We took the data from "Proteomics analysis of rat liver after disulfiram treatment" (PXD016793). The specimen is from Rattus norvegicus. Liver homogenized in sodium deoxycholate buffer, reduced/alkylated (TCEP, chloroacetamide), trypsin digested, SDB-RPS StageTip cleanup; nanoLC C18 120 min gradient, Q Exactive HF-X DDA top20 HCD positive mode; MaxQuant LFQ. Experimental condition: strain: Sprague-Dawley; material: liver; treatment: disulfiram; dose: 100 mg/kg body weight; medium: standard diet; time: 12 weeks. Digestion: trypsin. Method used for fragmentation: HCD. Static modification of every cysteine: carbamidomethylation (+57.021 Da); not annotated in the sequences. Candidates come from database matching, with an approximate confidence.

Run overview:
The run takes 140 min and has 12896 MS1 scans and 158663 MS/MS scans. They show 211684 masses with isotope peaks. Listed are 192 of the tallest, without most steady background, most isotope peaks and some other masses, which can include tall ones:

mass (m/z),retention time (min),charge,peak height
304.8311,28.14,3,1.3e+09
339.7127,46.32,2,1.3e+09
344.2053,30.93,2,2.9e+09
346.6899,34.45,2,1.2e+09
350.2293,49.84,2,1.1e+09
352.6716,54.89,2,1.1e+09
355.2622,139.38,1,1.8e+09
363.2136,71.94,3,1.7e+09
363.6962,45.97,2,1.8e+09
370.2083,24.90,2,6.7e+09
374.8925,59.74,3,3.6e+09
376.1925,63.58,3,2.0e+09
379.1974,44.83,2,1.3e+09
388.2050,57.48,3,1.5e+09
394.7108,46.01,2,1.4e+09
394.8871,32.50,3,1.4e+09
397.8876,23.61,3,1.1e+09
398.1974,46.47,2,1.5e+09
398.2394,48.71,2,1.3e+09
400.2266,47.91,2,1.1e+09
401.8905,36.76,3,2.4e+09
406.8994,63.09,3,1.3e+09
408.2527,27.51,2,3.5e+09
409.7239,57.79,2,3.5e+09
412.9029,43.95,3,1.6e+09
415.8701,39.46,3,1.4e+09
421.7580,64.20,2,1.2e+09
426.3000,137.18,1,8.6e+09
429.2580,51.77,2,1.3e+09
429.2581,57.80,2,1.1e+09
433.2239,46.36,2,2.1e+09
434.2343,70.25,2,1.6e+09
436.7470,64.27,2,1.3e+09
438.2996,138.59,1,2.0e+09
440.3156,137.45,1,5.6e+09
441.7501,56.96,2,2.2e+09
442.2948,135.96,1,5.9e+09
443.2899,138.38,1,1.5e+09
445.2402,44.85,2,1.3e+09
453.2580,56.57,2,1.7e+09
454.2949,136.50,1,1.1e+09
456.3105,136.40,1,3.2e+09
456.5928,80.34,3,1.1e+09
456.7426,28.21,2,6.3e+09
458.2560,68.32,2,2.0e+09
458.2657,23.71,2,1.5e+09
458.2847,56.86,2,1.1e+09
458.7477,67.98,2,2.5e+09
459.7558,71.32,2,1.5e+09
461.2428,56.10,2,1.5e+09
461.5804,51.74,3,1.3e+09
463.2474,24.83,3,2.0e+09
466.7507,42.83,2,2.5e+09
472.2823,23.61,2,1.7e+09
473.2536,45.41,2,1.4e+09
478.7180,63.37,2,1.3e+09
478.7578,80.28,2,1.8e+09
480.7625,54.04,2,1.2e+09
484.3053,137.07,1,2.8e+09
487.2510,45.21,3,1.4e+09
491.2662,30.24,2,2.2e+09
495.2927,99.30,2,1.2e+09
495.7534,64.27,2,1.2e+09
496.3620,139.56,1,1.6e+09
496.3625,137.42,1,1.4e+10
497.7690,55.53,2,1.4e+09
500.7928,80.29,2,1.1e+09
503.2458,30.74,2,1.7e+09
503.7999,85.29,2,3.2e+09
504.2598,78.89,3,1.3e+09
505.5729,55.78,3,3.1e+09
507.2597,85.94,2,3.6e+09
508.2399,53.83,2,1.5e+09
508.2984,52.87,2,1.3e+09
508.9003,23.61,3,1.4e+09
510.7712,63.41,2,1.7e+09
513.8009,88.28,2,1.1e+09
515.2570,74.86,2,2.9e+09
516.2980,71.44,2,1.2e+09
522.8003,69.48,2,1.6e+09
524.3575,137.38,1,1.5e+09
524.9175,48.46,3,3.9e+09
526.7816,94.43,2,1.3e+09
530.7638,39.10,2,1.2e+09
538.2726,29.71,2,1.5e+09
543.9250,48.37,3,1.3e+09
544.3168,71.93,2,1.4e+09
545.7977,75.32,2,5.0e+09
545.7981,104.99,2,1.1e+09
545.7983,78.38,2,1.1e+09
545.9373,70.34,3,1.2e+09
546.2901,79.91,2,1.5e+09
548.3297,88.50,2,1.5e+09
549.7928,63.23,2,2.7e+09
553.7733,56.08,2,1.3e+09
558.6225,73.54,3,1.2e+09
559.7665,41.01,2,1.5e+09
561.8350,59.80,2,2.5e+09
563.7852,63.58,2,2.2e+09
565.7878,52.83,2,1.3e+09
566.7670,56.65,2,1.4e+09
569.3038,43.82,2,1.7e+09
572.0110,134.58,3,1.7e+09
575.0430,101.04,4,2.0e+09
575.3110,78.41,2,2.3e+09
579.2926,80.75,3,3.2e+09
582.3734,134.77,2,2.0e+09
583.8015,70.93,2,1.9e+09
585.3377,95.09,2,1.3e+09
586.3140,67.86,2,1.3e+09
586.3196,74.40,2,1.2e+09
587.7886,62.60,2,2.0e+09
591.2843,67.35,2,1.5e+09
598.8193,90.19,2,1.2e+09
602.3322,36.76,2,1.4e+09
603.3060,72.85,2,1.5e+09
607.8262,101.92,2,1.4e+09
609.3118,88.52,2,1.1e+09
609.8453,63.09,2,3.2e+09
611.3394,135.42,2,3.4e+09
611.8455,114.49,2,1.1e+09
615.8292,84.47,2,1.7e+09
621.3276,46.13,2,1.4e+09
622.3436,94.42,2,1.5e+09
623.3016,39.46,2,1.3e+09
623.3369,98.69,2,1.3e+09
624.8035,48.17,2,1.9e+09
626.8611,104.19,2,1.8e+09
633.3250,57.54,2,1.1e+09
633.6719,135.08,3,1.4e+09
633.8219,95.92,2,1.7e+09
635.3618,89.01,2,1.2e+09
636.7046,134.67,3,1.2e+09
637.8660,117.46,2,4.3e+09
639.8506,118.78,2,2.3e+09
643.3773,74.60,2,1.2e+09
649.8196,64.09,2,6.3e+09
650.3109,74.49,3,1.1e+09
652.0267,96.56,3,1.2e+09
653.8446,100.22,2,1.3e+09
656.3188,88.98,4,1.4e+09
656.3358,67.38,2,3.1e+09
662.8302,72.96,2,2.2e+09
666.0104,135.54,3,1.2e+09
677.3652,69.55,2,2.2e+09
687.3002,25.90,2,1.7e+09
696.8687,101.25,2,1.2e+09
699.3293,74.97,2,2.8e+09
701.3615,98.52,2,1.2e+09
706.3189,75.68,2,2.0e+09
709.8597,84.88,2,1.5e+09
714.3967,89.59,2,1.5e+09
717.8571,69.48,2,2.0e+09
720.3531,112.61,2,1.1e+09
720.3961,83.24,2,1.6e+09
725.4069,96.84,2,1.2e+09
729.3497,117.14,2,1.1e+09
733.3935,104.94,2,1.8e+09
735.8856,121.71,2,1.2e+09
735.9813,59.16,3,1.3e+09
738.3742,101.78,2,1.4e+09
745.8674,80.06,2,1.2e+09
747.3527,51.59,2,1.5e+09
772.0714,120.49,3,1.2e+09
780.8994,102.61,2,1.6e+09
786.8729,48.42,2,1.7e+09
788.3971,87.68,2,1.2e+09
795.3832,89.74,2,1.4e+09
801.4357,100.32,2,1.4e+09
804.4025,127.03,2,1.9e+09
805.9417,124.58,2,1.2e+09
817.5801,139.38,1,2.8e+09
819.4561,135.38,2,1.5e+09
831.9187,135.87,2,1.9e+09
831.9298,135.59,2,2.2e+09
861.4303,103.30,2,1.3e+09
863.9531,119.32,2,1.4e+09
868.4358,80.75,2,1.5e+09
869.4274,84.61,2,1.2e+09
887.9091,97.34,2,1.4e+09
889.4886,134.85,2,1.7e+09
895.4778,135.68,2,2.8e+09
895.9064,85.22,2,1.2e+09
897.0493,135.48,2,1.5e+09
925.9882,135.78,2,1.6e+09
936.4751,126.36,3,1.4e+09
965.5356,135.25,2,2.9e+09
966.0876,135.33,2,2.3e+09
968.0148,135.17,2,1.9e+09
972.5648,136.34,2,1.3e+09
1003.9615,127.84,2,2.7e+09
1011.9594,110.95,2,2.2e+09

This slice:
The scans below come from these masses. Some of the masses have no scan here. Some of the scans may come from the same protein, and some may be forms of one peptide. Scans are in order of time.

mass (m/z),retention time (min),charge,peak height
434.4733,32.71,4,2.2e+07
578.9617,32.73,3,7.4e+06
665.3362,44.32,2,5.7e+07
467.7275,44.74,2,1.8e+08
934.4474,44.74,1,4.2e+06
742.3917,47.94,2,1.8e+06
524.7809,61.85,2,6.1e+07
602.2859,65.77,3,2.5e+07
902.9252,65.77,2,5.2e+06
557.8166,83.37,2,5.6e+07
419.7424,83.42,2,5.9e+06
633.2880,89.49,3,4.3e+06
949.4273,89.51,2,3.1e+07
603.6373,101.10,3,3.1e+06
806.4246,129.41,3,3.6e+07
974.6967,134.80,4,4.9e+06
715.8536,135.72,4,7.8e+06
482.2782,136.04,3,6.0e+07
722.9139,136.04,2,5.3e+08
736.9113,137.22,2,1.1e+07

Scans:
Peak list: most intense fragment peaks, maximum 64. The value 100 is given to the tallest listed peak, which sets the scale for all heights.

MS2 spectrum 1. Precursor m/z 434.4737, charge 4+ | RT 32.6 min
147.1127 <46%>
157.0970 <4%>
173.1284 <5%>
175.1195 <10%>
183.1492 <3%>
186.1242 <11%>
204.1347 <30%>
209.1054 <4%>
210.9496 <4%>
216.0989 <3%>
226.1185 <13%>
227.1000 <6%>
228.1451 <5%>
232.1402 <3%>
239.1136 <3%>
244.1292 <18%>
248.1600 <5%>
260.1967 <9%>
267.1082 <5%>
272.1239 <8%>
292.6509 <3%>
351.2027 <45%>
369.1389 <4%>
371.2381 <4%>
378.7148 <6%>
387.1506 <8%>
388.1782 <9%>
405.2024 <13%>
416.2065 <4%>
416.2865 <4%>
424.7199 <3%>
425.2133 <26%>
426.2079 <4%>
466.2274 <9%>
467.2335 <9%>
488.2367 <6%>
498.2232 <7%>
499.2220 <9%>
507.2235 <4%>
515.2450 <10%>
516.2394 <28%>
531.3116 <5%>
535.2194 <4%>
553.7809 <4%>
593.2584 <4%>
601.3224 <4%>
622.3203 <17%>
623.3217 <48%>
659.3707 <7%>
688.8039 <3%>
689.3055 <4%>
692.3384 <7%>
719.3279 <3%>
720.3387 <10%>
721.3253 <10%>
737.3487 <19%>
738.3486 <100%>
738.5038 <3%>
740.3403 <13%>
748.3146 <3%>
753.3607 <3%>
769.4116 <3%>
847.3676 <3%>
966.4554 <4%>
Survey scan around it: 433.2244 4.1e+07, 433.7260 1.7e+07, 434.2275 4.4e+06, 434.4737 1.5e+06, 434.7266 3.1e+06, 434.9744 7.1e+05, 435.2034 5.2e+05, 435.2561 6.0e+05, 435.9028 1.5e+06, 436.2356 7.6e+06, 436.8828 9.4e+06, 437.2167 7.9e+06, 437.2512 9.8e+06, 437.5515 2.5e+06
Assignments: y1 +K = 147.1127, y2 +I = 260.1967, y4 +GV = 416.2865, y5 +D = 531.3116, y7 +HT = 769.4116, y10++ +AHE = 553.7809, b2 +RA = 228.1451, b3 +C = 388.1782, b4 +Q = 516.2394, b8 = 966.4554, b12++ = 688.8039, b13++ +V = 738.3486, y11-H2O++ = 601.3224, b4-H2O = 498.2232, a4 = 488.2367, int. DGV = 272.1239, b12++ M+1 = 689.3055
Assignment: RACQIAHEHTDGVIK
ID confidence: confident, 99%
From: Cytochrome P450 4A14 (Cyp4a14, P20817) (or a close relative)
Probably co-isolated: KDGVDFGK (2+), giving y2 = 204.1347, b2 = 244.1292, y3 = 351.2027, y4 = 466.2274, b5 = 515.2450, y6 = 622.3203, y7 = 737.3487

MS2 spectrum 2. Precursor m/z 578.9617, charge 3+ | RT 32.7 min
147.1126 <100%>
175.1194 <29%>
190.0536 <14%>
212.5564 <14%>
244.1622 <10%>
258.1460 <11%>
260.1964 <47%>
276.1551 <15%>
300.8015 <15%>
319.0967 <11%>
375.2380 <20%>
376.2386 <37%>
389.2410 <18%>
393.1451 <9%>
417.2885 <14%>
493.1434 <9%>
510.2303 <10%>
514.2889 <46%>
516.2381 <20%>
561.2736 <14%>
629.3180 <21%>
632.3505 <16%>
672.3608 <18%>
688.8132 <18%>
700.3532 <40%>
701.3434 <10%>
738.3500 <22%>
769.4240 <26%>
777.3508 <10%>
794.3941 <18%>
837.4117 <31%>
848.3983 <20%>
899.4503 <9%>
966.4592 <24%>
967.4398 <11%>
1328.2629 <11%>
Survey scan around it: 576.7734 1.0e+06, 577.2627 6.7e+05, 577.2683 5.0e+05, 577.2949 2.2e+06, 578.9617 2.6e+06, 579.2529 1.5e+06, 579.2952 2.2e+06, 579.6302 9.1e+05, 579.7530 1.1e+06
The same neutral mass as scan 1, in a different charge state and at about the same time. Recurring here: that scan's b4, b8, b12++, b13++, y1, y2 and y7.
Assignments: y1 +K = 147.1126, y2 +I = 260.1964, y6 = 632.3505, y7 +H = 769.4240, b4 = 516.2381, b5 +I = 629.3180, b6 +A = 700.3532, b7 +H = 837.4117, b8 +E = 966.4592, b12++ = 688.8132, b13++ +V = 738.3500, y5-NH3 = 514.2889, a6 = 672.3608
Assignment: RACQIAHEHTDGVIK
ID confidence: confident, 99%
From: Cytochrome P450 4A14 (Cyp4a14, P20817) (or a close relative)

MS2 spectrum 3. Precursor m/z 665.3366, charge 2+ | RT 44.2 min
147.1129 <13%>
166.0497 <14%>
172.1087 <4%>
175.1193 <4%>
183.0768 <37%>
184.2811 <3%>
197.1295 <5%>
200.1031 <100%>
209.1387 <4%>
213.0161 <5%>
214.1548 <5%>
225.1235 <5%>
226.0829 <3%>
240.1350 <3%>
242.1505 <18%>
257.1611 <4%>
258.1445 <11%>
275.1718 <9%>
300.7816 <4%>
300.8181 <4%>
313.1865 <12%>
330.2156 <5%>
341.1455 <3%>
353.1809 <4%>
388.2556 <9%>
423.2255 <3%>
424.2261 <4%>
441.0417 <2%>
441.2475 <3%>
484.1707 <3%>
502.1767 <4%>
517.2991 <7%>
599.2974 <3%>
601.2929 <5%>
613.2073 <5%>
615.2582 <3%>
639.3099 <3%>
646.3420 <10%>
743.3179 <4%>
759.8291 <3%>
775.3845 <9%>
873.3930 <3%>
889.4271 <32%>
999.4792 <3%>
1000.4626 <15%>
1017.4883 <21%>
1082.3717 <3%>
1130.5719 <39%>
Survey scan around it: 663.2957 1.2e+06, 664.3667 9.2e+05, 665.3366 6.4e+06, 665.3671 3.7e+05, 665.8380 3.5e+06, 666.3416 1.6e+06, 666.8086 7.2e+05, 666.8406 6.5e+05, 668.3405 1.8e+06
Assignments: y1 +K = 147.1129, y2 +Q = 275.1718, y3 +L = 388.2556, y4 +E = 517.2991, y5 +E = 646.3420, y6 +E = 775.3845, y7 +N = 889.4271, y8 +Q = 1017.4883, y9 +L = 1130.5719, b2 +AQ = 200.1031, b3 +L = 313.1865, b4 +Q = 441.2475, y2-H2O = 257.1611, y2-NH3 = 258.1445, y8-H2O = 999.4792, y8-NH3 = 1000.4626, b2-NH3 = 183.0768, a2 = 172.1087, int. QL-CO = 214.1548, int. QL = 242.1505, int. NEEE = 502.1767
Assignment: AQLQNEEELQK
ID confidence: confident, 99%
From: Cytochrome P450 4A14 (Cyp4a14, P20817) (or a close relative)

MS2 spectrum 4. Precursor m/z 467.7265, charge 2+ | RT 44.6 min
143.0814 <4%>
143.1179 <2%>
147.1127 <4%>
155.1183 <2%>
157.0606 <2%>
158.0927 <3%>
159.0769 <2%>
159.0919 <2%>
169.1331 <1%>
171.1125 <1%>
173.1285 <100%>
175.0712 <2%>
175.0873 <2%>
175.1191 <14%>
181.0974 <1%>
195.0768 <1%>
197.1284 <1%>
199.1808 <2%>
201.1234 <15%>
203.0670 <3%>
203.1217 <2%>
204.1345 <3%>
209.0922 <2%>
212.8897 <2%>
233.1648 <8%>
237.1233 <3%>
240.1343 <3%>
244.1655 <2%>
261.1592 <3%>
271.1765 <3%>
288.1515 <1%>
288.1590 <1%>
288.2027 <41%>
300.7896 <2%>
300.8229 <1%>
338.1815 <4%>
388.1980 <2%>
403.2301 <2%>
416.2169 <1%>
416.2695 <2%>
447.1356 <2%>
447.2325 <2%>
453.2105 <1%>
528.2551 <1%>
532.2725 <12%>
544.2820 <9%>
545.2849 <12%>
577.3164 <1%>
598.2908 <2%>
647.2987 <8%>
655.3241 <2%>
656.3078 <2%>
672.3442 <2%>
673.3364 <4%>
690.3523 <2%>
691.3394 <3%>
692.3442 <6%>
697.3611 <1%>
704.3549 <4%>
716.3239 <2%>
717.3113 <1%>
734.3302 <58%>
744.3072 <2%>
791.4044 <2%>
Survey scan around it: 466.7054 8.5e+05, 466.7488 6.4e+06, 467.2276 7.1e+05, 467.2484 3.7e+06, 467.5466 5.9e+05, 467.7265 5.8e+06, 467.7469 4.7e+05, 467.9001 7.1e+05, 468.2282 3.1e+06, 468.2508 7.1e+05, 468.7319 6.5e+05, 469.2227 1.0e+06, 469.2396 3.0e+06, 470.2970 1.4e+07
Assignments: y1 +R = 175.1191, y2 +L = 288.2027, y3 +D = 403.2301, y4 +E = 532.2725, y5 +D = 647.2987, y6 +S = 734.3302, b2 +SL = 201.1234, b3 +S = 288.1590, y1-NH3 = 158.0927, y2-NH3 = 271.1765, y6-H2O = 716.3239, y6-NH3 = 717.3113, a2 = 173.1285, int. SD-CO = 175.0712, int. SD = 203.0670, int. SDED = 447.1356
Assignment: SLSDEDLR
ID confidence: confident, 99%
From: Cytochrome P450 4A14 (Cyp4a14, P20817) (or a close relative)

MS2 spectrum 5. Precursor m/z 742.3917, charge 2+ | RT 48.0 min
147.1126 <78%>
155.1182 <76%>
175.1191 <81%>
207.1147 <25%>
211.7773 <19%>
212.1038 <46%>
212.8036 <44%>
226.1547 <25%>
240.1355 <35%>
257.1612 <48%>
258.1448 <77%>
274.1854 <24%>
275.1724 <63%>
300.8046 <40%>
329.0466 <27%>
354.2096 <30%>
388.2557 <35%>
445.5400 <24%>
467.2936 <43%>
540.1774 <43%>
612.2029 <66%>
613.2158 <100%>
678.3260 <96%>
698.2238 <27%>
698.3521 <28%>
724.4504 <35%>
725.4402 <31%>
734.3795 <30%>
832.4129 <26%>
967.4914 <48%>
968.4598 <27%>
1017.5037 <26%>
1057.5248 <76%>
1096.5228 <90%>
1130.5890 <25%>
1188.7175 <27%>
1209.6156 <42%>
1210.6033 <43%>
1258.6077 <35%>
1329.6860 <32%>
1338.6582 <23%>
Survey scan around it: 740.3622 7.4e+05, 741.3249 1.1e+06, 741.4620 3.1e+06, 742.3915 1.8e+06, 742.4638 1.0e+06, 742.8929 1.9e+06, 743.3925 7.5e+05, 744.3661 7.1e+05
Compared with scan 3, the neutral mass is about 154.11 Da heavier. Recurring here: scan 3's y1, y2, y3, y8 and y9. Moved by the same mass: that scan's b2 to 354.2096 (b3 here), b3 to 467.2936 (b4 here).
Assignments: y1 +K = 147.1126, y2 +Q = 275.1724, y3 +L = 388.2557, y8 = 1017.5037, y9 +L = 1130.5890, y10 +Q = 1258.6077, y11 +A = 1329.6860, b1 +[Delta:H(2)C(2)]-K = 155.1182, b2 +A = 226.1547, b3 +Q = 354.2096, b4 +L = 467.2936, b8 = 967.4914, b9 +E = 1096.5228, b10 +L = 1209.6156, y2-H2O = 257.1612, y2-NH3 = 258.1448
Assignment: [Delta:H(2)C(2)]-KAQLQNEEELQK
ID confidence: fairly confident, 90%
From: Cytochrome P450 4A14 (Cyp4a14, P20817) (or a close relative)

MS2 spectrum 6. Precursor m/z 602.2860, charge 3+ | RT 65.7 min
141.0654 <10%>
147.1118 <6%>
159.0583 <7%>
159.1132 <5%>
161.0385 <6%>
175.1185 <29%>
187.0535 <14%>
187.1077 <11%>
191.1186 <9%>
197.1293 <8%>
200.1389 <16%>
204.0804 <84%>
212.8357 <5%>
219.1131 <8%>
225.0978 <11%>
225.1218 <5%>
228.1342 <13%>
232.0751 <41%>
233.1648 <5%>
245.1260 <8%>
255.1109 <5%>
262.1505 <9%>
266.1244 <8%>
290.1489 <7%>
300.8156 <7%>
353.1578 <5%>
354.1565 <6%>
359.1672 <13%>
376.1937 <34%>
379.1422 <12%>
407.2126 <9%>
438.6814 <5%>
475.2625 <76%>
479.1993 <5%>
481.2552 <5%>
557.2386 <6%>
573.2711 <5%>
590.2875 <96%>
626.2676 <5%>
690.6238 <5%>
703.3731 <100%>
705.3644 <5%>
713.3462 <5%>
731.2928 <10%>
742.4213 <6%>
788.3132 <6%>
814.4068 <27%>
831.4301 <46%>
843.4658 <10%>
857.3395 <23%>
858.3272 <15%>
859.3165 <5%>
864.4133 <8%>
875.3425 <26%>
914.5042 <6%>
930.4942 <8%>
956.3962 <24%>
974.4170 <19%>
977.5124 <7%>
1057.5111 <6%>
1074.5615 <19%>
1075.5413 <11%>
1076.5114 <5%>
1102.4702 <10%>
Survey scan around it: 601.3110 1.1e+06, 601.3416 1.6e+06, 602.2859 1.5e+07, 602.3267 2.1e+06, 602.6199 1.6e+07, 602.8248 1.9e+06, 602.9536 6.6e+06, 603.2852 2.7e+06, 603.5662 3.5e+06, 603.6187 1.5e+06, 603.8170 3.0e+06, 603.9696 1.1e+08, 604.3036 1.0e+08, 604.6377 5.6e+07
Assignments: y1 +R = 175.1185, y2 +S = 262.1505, y3 +N = 376.1937, y4 +V = 475.2625, y5 +D = 590.2875, y6 +L = 703.3731, y7 +Q = 831.4301, y8 +V = 930.4942, y10 +GS = 1074.5615, b2 +CA = 232.0751, b3 +F = 379.1422, b6 +SHQ = 731.2928, b7 +G = 788.3132, b8 +S = 875.3425, b9 +V = 974.4170, b10 +Q = 1102.4702, y2-NH3 = 245.1260, y3-NH3 = 359.1672, y7-NH3 = 814.4068, y7-H2O++ = 407.2126, b8-H2O = 857.3395, b9-H2O = 956.3962, b9-NH3++ = 479.1993, a2 = 204.0804, int. SV-CO = 159.1132, int. SV = 187.1077, int. VQ-CO = 200.1389, int. SH = 225.0978, int. VQ = 228.1342, int. HQ = 266.1244, int. SHQ = 353.1578
Assignment: CAFSHQGSVQLDVNSR
ID confidence: confident, 99%
From: Cytochrome P450 4A14 (Cyp4a14, P20817) (or a close relative)
Probably co-isolated: FAAATGATPIAGR (2+), giving b2 = 219.1131, b3 = 290.1489, y8 = 742.4213, y9 = 843.4658, y10 = 914.5042

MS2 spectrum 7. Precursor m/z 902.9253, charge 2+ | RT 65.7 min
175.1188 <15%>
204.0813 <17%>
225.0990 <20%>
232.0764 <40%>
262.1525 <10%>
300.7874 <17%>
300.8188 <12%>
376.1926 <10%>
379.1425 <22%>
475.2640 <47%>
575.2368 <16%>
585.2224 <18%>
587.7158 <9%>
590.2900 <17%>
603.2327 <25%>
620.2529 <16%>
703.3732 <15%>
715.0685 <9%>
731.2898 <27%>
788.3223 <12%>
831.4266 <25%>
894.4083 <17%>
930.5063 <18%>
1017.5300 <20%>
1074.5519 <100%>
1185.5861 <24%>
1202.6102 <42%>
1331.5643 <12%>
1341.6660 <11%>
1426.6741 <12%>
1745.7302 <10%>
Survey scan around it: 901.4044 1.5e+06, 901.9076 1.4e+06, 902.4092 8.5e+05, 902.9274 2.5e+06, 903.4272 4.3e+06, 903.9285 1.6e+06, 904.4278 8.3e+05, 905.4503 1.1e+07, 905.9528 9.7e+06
The same neutral mass as scan 6, in a different charge state and at about the same time. The peaks in common include that scan's y2, y3, y4, y5, y6, y7, y8 and y10.
Assignments: y1 +R = 175.1188, y2 +S = 262.1525, y3 +N = 376.1926, y4 +V = 475.2640, y5 +D = 590.2900, y6 +L = 703.3732, y7 +Q = 831.4266, y8 +V = 930.5063, y9 +S = 1017.5300, y10 +G = 1074.5519, y11 +Q = 1202.6102, b2 +CA = 232.0764, b3 +F = 379.1425, b5 +SH = 603.2327, b6 +Q = 731.2898, b7 +G = 788.3223, y11-NH3 = 1185.5861, b5-H2O = 585.2224, a2 = 204.0813, a5 = 575.2368, precursor-NH3++ = 894.4083, int. SH = 225.0990
Assignment: CAFSHQGSVQLDVNSR
ID confidence: confident, 99%
From: Cytochrome P450 4A14 (Cyp4a14, P20817) (or a close relative)

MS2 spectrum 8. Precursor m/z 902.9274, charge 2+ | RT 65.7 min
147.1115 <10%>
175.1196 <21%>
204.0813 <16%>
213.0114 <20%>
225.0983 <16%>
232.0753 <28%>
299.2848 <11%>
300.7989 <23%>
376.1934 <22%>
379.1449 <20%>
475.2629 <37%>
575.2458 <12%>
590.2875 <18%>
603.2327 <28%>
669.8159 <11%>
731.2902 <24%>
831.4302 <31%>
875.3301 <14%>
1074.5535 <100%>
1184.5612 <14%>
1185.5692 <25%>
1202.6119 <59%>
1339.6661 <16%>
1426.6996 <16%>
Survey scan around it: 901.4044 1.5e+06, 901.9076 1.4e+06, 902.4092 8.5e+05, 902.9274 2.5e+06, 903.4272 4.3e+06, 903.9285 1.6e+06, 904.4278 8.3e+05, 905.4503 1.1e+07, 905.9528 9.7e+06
Same neutral mass as scan 6, in a different charge state and at about the same time. Shared peaks include that scan's b3, b6, y1, y3, y4, y5, y7 and y10.
Assignments: y1 +R = 175.1196, y3 +NS = 376.1934, y4 +V = 475.2629, y5 +D = 590.2875, y7 +QL = 831.4302, y10 +GSV = 1074.5535, y11 +Q = 1202.6119, y12 +H = 1339.6661, y13 +S = 1426.6996, b2 +CA = 232.0753, b3 +F = 379.1449, b5 +SH = 603.2327, b6 +Q = 731.2902, a2 = 204.0813, int. SH = 225.0983
Assignment: CAFSHQGSVQLDVNSR
ID confidence: confident, 99%
From: Cytochrome P450 4A14 (Cyp4a14, P20817) (or a close relative)

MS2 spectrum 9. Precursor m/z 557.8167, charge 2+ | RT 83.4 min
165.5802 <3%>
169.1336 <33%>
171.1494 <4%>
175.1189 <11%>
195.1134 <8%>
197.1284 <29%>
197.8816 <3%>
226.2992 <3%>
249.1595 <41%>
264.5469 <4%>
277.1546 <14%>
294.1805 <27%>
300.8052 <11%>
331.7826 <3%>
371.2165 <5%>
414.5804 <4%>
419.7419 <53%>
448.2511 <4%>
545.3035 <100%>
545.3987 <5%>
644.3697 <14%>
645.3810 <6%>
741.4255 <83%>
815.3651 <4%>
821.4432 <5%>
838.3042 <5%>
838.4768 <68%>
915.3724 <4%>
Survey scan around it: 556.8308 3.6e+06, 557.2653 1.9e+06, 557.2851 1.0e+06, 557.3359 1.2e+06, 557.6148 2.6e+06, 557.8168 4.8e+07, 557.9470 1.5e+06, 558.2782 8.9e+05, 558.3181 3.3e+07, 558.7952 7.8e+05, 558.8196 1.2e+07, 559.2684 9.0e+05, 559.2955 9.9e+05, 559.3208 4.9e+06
Assignments: y1 +R = 175.1189, y4 +SVS = 448.2511, y5 +P = 545.3035, y6 +V = 644.3697, y7 +P = 741.4255, y7++ = 371.2165, y8 +P = 838.4768, y8++ = 419.7419, b2 +LY = 277.1546, y8-NH3 = 821.4432, a2 = 249.1595, int. PV-CO = 169.1336, int. PP = 195.1134, int. PV = 197.1284, int. PPV = 294.1805
Assignment: LYPPVPSVSR
ID confidence: confident, 99%
From: Cytochrome P450 4A14 (Cyp4a14, P20817)

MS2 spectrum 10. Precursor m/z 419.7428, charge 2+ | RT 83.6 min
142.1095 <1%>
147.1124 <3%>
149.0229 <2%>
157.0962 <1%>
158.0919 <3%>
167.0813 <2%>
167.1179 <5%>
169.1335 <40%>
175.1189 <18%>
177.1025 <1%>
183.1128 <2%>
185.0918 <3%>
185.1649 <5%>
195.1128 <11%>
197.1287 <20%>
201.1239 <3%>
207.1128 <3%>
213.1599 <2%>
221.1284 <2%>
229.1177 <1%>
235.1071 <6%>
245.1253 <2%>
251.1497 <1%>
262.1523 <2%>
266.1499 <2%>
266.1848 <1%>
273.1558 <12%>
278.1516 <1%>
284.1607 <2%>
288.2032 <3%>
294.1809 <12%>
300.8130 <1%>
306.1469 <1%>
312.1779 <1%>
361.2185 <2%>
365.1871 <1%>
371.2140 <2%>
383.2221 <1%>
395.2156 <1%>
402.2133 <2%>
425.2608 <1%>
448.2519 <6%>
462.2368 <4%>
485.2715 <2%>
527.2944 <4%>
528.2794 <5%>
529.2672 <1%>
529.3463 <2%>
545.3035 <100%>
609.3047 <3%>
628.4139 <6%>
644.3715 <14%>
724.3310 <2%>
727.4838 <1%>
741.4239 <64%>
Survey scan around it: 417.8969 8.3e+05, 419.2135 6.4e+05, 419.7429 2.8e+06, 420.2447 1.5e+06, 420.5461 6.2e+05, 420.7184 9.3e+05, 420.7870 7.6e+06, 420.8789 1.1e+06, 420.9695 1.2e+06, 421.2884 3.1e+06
Against scan 9, this peptide measures about 276.15 Da lighter. The peaks in common include scan 9's y1, y4, y5, y6, y7 and y7++.
Assignments: y1 +R = 175.1189, y2 +S = 262.1523, y3 +V = 361.2185, y4 +S = 448.2519, y5 +P = 545.3035, y5++ = 273.1558, y6 +V = 644.3715, y7 +P = 741.4239, y7++ = 371.2140, b2 +PP = 195.1128, b3 +V = 294.1809, y1-NH3 = 158.0919, y2-NH3 = 245.1253, y5-H2O = 527.2944, y5-NH3 = 528.2794, b2-H2O = 177.1025, a2 = 167.1179, a3 = 266.1848, int. PS-CO = 157.0962, int. PS-H2O = 167.0813, int. PV-CO = 169.1335, int. PS = 185.0918, int. PV = 197.1287, int. VPS-H2O = 266.1499, int. VPS = 284.1607
Assignment: PPVPSVSR
ID confidence: confident, 99%
From: Cytochrome P450 4A14 (Cyp4a14, P20817)

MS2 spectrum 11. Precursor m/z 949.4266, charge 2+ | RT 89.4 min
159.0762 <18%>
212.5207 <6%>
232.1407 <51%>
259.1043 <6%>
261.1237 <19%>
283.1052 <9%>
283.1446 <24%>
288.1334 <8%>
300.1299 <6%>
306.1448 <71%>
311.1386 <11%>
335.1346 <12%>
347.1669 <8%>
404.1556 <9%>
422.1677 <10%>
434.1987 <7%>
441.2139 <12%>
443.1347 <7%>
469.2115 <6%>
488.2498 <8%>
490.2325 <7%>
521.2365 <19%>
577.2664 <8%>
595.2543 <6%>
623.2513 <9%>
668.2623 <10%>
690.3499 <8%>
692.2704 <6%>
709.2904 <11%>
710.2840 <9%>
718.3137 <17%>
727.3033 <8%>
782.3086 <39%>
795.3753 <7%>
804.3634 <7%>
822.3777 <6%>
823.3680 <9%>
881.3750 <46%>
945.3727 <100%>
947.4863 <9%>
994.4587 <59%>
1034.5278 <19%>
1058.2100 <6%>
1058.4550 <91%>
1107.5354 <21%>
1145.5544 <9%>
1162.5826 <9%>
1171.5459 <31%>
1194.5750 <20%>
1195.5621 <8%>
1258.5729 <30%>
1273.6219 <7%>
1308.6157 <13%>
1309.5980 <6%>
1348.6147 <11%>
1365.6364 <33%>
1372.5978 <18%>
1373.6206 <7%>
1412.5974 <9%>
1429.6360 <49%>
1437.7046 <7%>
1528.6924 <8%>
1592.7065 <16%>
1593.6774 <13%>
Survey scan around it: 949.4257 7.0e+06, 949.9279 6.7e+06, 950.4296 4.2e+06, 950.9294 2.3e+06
Assignments: y2 +GR = 232.1407, y3 +D = 347.1669, y4 +S = 434.1987, y5 +S = 521.2365, y6 +M[Oxidation] = 668.2623, y7 +N = 782.3086, y8 +Y = 945.3727, y9 +I = 1058.4550, y10 +I = 1171.5459, y11 +S = 1258.5729, y13 +GN = 1429.6360, y14 +Y = 1592.7065, b2 +SA = 159.0762, b3 +F = 306.1448, b4 +Y = 469.2115, b7 +GNS = 727.3033, y7-CH4SO = 718.3137, y8-CH4SO = 881.3750, y9-CH4SO = 994.4587, y10-CH4SO = 1107.5354, y10-H2O++ = 577.2664, y11-CH4SO = 1194.5750, y12-CH4SO = 1308.6157, y13-CH4SO = 1365.6364, y13-NH3 = 1412.5974, y14-CH4SO = 1528.6924, b3-H2O = 288.1334, b6-NH3 = 623.2513, b7-H2O = 709.2904, b7-NH3 = 710.2840, b8-H2O = 822.3777, b8-NH3 = 823.3680, a4 = 441.2139, int. GNS = 259.1043, int. FY-CO = 283.1446, int. FY = 311.1386, int. YGN = 335.1346, int. YGNS = 422.1677
Assignment: SAFYGNSIIYNM[Oxidation]SSDGR
ID confidence: confident, 99%
From: Cytochrome P450 4A14 (Cyp4a14, P20817) (or a close relative)

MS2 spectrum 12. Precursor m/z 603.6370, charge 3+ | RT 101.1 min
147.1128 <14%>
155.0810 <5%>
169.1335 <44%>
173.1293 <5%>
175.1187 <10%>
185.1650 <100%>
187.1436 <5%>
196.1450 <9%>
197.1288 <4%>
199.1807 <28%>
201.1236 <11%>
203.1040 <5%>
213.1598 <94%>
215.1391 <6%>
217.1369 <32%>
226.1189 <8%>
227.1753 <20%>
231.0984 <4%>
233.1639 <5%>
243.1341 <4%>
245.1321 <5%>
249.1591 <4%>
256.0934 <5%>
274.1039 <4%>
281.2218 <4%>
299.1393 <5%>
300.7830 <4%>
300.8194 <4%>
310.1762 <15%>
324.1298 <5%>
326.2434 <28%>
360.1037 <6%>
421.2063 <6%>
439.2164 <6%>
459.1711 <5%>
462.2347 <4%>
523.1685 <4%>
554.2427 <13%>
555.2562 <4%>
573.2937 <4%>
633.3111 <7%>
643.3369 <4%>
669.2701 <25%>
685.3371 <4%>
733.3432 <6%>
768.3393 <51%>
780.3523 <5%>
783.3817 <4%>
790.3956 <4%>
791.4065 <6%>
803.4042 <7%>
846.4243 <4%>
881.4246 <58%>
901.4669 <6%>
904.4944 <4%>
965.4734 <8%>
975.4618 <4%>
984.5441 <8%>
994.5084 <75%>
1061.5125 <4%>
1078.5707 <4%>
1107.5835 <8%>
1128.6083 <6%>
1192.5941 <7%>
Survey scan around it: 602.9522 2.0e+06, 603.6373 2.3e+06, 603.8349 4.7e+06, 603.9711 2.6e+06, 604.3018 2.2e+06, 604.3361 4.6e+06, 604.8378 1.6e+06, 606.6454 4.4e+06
Assignments: y1 +K = 147.1128, y3 +WE = 462.2347, y7 = 965.4734, y8 +I = 1078.5707, y9 +N = 1192.5941, b2 +IM = 245.1321, y9-CH4SO = 1128.6083, a2 = 217.1369
Assignment: IMADSVNIM[Oxidation]LDKWEK
ID confidence: fairly confident, 90%
From: Cytochrome P450 4A14 (Cyp4a14, P20817)

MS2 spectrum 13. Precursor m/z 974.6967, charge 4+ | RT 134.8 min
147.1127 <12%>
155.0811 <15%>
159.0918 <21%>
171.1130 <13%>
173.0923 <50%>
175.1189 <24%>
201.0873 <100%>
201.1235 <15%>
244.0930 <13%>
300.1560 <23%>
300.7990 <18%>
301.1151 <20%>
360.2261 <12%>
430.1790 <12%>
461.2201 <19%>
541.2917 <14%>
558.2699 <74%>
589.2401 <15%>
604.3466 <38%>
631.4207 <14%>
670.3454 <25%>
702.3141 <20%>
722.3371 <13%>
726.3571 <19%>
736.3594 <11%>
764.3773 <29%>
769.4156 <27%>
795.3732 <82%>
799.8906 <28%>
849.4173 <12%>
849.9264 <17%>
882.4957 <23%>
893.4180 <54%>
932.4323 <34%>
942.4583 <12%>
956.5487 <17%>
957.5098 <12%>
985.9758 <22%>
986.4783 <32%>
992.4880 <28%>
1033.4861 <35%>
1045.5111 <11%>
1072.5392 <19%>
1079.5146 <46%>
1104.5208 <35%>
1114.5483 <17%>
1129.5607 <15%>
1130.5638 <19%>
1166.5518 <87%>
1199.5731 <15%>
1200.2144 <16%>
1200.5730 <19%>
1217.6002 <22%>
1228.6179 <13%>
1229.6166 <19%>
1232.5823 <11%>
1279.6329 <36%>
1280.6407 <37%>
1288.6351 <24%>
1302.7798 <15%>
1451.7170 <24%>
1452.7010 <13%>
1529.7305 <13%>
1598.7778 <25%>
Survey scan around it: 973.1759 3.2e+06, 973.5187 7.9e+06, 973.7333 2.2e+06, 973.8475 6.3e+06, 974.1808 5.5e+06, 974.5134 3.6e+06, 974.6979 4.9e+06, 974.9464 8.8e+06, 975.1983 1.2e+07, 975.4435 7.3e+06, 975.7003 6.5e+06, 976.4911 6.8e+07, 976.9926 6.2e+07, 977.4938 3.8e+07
Assignments: y1 +R = 175.1189, y6 = 795.3732, y7 +H = 932.4323, y8 +T = 1033.4861, y9 +A = 1104.5208, y10 +L = 1217.6002, y11 +A = 1288.6351, y12 +Y = 1451.7170, y12++ = 726.3571, y13 +F = 1598.7778, y13++ = 799.8906, y14++ +V = 849.4173, y15++ +W = 942.4583, y16++ +S = 985.9758, y19++ +SGI = 1114.5483, y21++ +TA = 1200.5730, y32+++ = 1232.5823, b2 +AE = 201.0873, b3 +V = 300.1560, y10-H2O = 1199.5731, a2 = 173.0923, int. GI = 171.1130, int. IS = 201.1235, imm W = 159.0918, y14++ M+1 = 849.9264, y16++ M+1 = 986.4783
Assignment: AEVDTFM[Oxidation]FEGHDTTASGISWVFYALATHPEHQER
ID confidence: fairly confident, 90%
From: Cytochrome P450 4A14 (Cyp4a14, P20817) (or a close relative)

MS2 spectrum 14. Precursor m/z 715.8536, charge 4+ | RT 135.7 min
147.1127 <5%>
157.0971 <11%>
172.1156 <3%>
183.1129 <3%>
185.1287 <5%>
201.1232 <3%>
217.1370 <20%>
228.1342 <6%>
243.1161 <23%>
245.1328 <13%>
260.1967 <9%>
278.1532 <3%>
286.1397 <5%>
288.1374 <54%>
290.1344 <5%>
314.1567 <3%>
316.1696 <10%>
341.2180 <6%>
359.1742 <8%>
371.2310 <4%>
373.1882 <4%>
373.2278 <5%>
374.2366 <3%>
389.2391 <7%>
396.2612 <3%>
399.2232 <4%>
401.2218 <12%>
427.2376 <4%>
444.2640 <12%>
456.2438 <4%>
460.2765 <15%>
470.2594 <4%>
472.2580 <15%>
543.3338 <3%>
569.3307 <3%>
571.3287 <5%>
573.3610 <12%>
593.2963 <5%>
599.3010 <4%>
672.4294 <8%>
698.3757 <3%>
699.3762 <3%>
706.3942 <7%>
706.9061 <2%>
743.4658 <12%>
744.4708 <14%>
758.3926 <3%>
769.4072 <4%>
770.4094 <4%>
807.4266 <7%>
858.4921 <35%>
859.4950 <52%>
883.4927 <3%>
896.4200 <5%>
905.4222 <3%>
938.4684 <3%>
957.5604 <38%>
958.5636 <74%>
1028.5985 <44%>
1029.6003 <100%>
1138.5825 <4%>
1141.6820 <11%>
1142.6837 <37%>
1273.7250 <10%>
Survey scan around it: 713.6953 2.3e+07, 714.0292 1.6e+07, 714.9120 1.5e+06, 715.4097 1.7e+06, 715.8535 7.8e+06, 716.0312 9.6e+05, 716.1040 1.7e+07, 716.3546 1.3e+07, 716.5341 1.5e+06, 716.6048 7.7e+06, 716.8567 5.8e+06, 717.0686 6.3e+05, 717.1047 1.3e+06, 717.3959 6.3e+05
Assignments: y1 +K = 147.1127, y2 +M = 278.1532, y5 +DTV = 593.2963, y7 +TL = 807.4266, y8 +M = 938.4684, y10 +SL = 1138.5825, b15++ = 905.4222, b15-H2O++ = 896.4200, a2 = 201.1232
Assignment: LDDQDHPLEIFHYVSLMTLDTVMK
ID confidence: fairly confident, 90%
From: Cytochrome P450 4A14 (Cyp4a14, P20817) (or a close relative)

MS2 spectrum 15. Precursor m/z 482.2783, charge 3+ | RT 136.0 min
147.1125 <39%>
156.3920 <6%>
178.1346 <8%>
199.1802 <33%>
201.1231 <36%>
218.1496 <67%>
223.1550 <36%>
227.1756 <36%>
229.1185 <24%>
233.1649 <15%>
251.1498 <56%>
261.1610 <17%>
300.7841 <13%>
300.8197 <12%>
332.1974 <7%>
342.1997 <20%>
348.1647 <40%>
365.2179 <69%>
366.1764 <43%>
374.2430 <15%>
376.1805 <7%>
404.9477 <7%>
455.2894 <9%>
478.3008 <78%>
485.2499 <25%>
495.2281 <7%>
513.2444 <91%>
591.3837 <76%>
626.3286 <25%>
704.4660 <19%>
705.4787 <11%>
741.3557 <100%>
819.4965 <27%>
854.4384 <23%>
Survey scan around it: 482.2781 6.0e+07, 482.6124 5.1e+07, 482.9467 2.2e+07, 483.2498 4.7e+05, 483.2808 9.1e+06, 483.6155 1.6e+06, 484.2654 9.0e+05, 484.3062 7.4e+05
Assignments: y1 +K = 147.1125, y2 +A = 218.1496, y3 +F = 365.2179, y4 +L = 478.3008, y5 +L = 591.3837, y6 +I = 704.4660, y7 +D = 819.4965, b2 +HL = 251.1498, b3 +D = 366.1764, b4 +F = 513.2444, b5 +L = 626.3286, b6 +D = 741.3557, b7 +I = 854.4384, y2-NH3 = 201.1231, b3-H2O = 348.1647, a2 = 223.1550, a4 = 485.2499, int. IL-CO = 199.1802, int. IL = 227.1756, int. LD = 229.1185, int. FL-CO = 233.1649, int. FL = 261.1610, int. LFA = 332.1974, int. LDI = 342.1997, int. LLF = 374.2430
Assignment: HLDFLDILLFAK
ID confidence: confident, 99%
From: Cytochrome P450 4A14 (Cyp4a14, P20817) (or a close relative)

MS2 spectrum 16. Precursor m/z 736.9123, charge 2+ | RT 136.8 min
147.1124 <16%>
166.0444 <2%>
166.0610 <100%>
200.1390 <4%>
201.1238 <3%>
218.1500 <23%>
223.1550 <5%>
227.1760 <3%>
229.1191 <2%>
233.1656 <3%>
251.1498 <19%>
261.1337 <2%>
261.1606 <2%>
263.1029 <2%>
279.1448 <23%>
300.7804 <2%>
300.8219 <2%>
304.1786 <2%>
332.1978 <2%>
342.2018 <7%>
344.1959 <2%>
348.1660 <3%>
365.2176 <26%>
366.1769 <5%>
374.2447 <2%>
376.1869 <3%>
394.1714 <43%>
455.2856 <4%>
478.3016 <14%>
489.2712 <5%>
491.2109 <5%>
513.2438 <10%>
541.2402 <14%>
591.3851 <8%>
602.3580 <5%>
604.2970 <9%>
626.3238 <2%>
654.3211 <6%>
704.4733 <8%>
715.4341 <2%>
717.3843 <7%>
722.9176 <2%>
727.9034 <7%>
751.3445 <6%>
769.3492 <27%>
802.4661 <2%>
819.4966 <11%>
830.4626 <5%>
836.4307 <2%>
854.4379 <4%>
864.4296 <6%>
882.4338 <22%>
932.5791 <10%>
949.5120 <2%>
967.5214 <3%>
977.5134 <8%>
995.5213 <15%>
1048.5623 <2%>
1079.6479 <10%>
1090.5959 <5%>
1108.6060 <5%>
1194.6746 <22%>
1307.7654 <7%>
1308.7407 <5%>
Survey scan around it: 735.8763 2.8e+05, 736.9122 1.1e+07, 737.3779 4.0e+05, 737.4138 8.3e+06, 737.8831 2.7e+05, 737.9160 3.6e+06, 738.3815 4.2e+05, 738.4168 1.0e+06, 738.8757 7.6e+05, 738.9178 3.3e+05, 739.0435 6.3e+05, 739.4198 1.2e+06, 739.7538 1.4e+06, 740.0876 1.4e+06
Against scan 15, this peptide measures about 28.00 Da heavier. Recurring here: that scan's y1, y2, y3, y4, y5, y6 and y7. Shifted by that mass: that scan's b2 to 279.1448, b3 to 394.1714, b4 to 541.2402, b5 to 654.3211, b6 to 769.3492.
Assignments: y1 +K = 147.1124, y2 +A = 218.1500, y3 +F = 365.2176, y4 +L = 478.3016, y5 +L = 591.3851, y6 +I = 704.4733, y7 +D = 819.4966, y8 +L = 932.5791, y9 +F = 1079.6479, y10 +D = 1194.6746, y11 +L = 1307.7654, b1 +[Formyl]-H = 166.0610, b2 +L = 279.1448, b3 +D = 394.1714, b4 +F = 541.2402, b5 +L = 654.3211, b6 +D = 769.3492, b7 +I = 882.4338, b8 +L = 995.5213, b9 +L = 1108.6060, y2-H2O = 200.1390, y2-NH3 = 201.1238, y7-NH3 = 802.4661, b2-H2O = 261.1337, b6-H2O = 751.3445, b7-H2O = 864.4296, b8-H2O = 977.5134, b9-H2O = 1090.5959, a2 = 251.1498, a3 = 366.1769, a4 = 513.2438, a7 = 854.4379, a8 = 967.5214, precursor-H2O++ = 727.9034, int. IL = 227.1760, int. LD = 229.1191, int. FL-CO = 233.1656, int. FL = 261.1606, int. DF = 263.1029, int. LFA = 332.1978, int. LDI = 342.2018, int. LLF = 374.2447, int. LDF = 376.1869, int. LDIL = 455.2856, int. LDFL = 489.2712, int. DFLD = 491.2109
Assignment: [Formyl]-HLDFLDILLFAK
ID confidence: fairly confident, 90%
From: Cytochrome P450 4A14 (Cyp4a14, P20817) (or a close relative)

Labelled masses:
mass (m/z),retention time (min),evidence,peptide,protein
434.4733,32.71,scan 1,RACQIAHEHTDGVIK,Cyp4a14 (or a close relative)
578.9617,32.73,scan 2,RACQIAHEHTDGVIK,Cyp4a14 (or a close relative)
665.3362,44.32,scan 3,AQLQNEEELQK,Cyp4a14 (or a close relative)
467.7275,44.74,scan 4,SLSDEDLR,Cyp4a14 (or a close relative)
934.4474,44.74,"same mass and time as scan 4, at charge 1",SLSDEDLR,Cyp4a14 (or a close relative)
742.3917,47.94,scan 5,[Delta:H(2)C(2)]-KAQLQNEEELQK,Cyp4a14 (or a close relative)
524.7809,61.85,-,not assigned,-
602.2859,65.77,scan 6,CAFSHQGSVQLDVNSR,Cyp4a14 (or a close relative)
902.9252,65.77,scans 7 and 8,CAFSHQGSVQLDVNSR,Cyp4a14 (or a close relative)
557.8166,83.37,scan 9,LYPPVPSVSR,Cyp4a14
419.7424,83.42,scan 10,PPVPSVSR,Cyp4a14
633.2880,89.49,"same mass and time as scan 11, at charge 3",SAFYGNSIIYNM[Oxidation]SSDGR,Cyp4a14 (or a close relative)
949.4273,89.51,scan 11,SAFYGNSIIYNM[Oxidation]SSDGR,Cyp4a14 (or a close relative)
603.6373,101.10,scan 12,IMADSVNIM[Oxidation]LDKWEK,Cyp4a14
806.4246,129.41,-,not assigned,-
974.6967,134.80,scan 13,AEVDTFM[Oxidation]FEGHDTTASGISWVFYALATHPEHQER,Cyp4a14 (or a close relative)
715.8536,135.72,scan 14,LDDQDHPLEIFHYVSLMTLDTVMK,Cyp4a14 (or a close relative)
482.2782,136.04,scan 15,HLDFLDILLFAK,Cyp4a14 (or a close relative)
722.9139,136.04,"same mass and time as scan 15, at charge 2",HLDFLDILLFAK,Cyp4a14 (or a close relative)
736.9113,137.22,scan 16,[Formyl]-HLDFLDILLFAK,Cyp4a14 (or a close relative)

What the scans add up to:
- Scans 1, 2, 3, 4, 5, 6, 7, 8, 9, 10, 11, 12, 13, 14, 15 and 16: 12 peptides of Cytochrome P450 4A14 (Cyp4a14, P20817). These scans cover residues 158-212, 231-247, 251-265, 268-279, 285-296, 302-343 and 379-388 of its 507 residues. 9 of the peptides could also come from a close relative.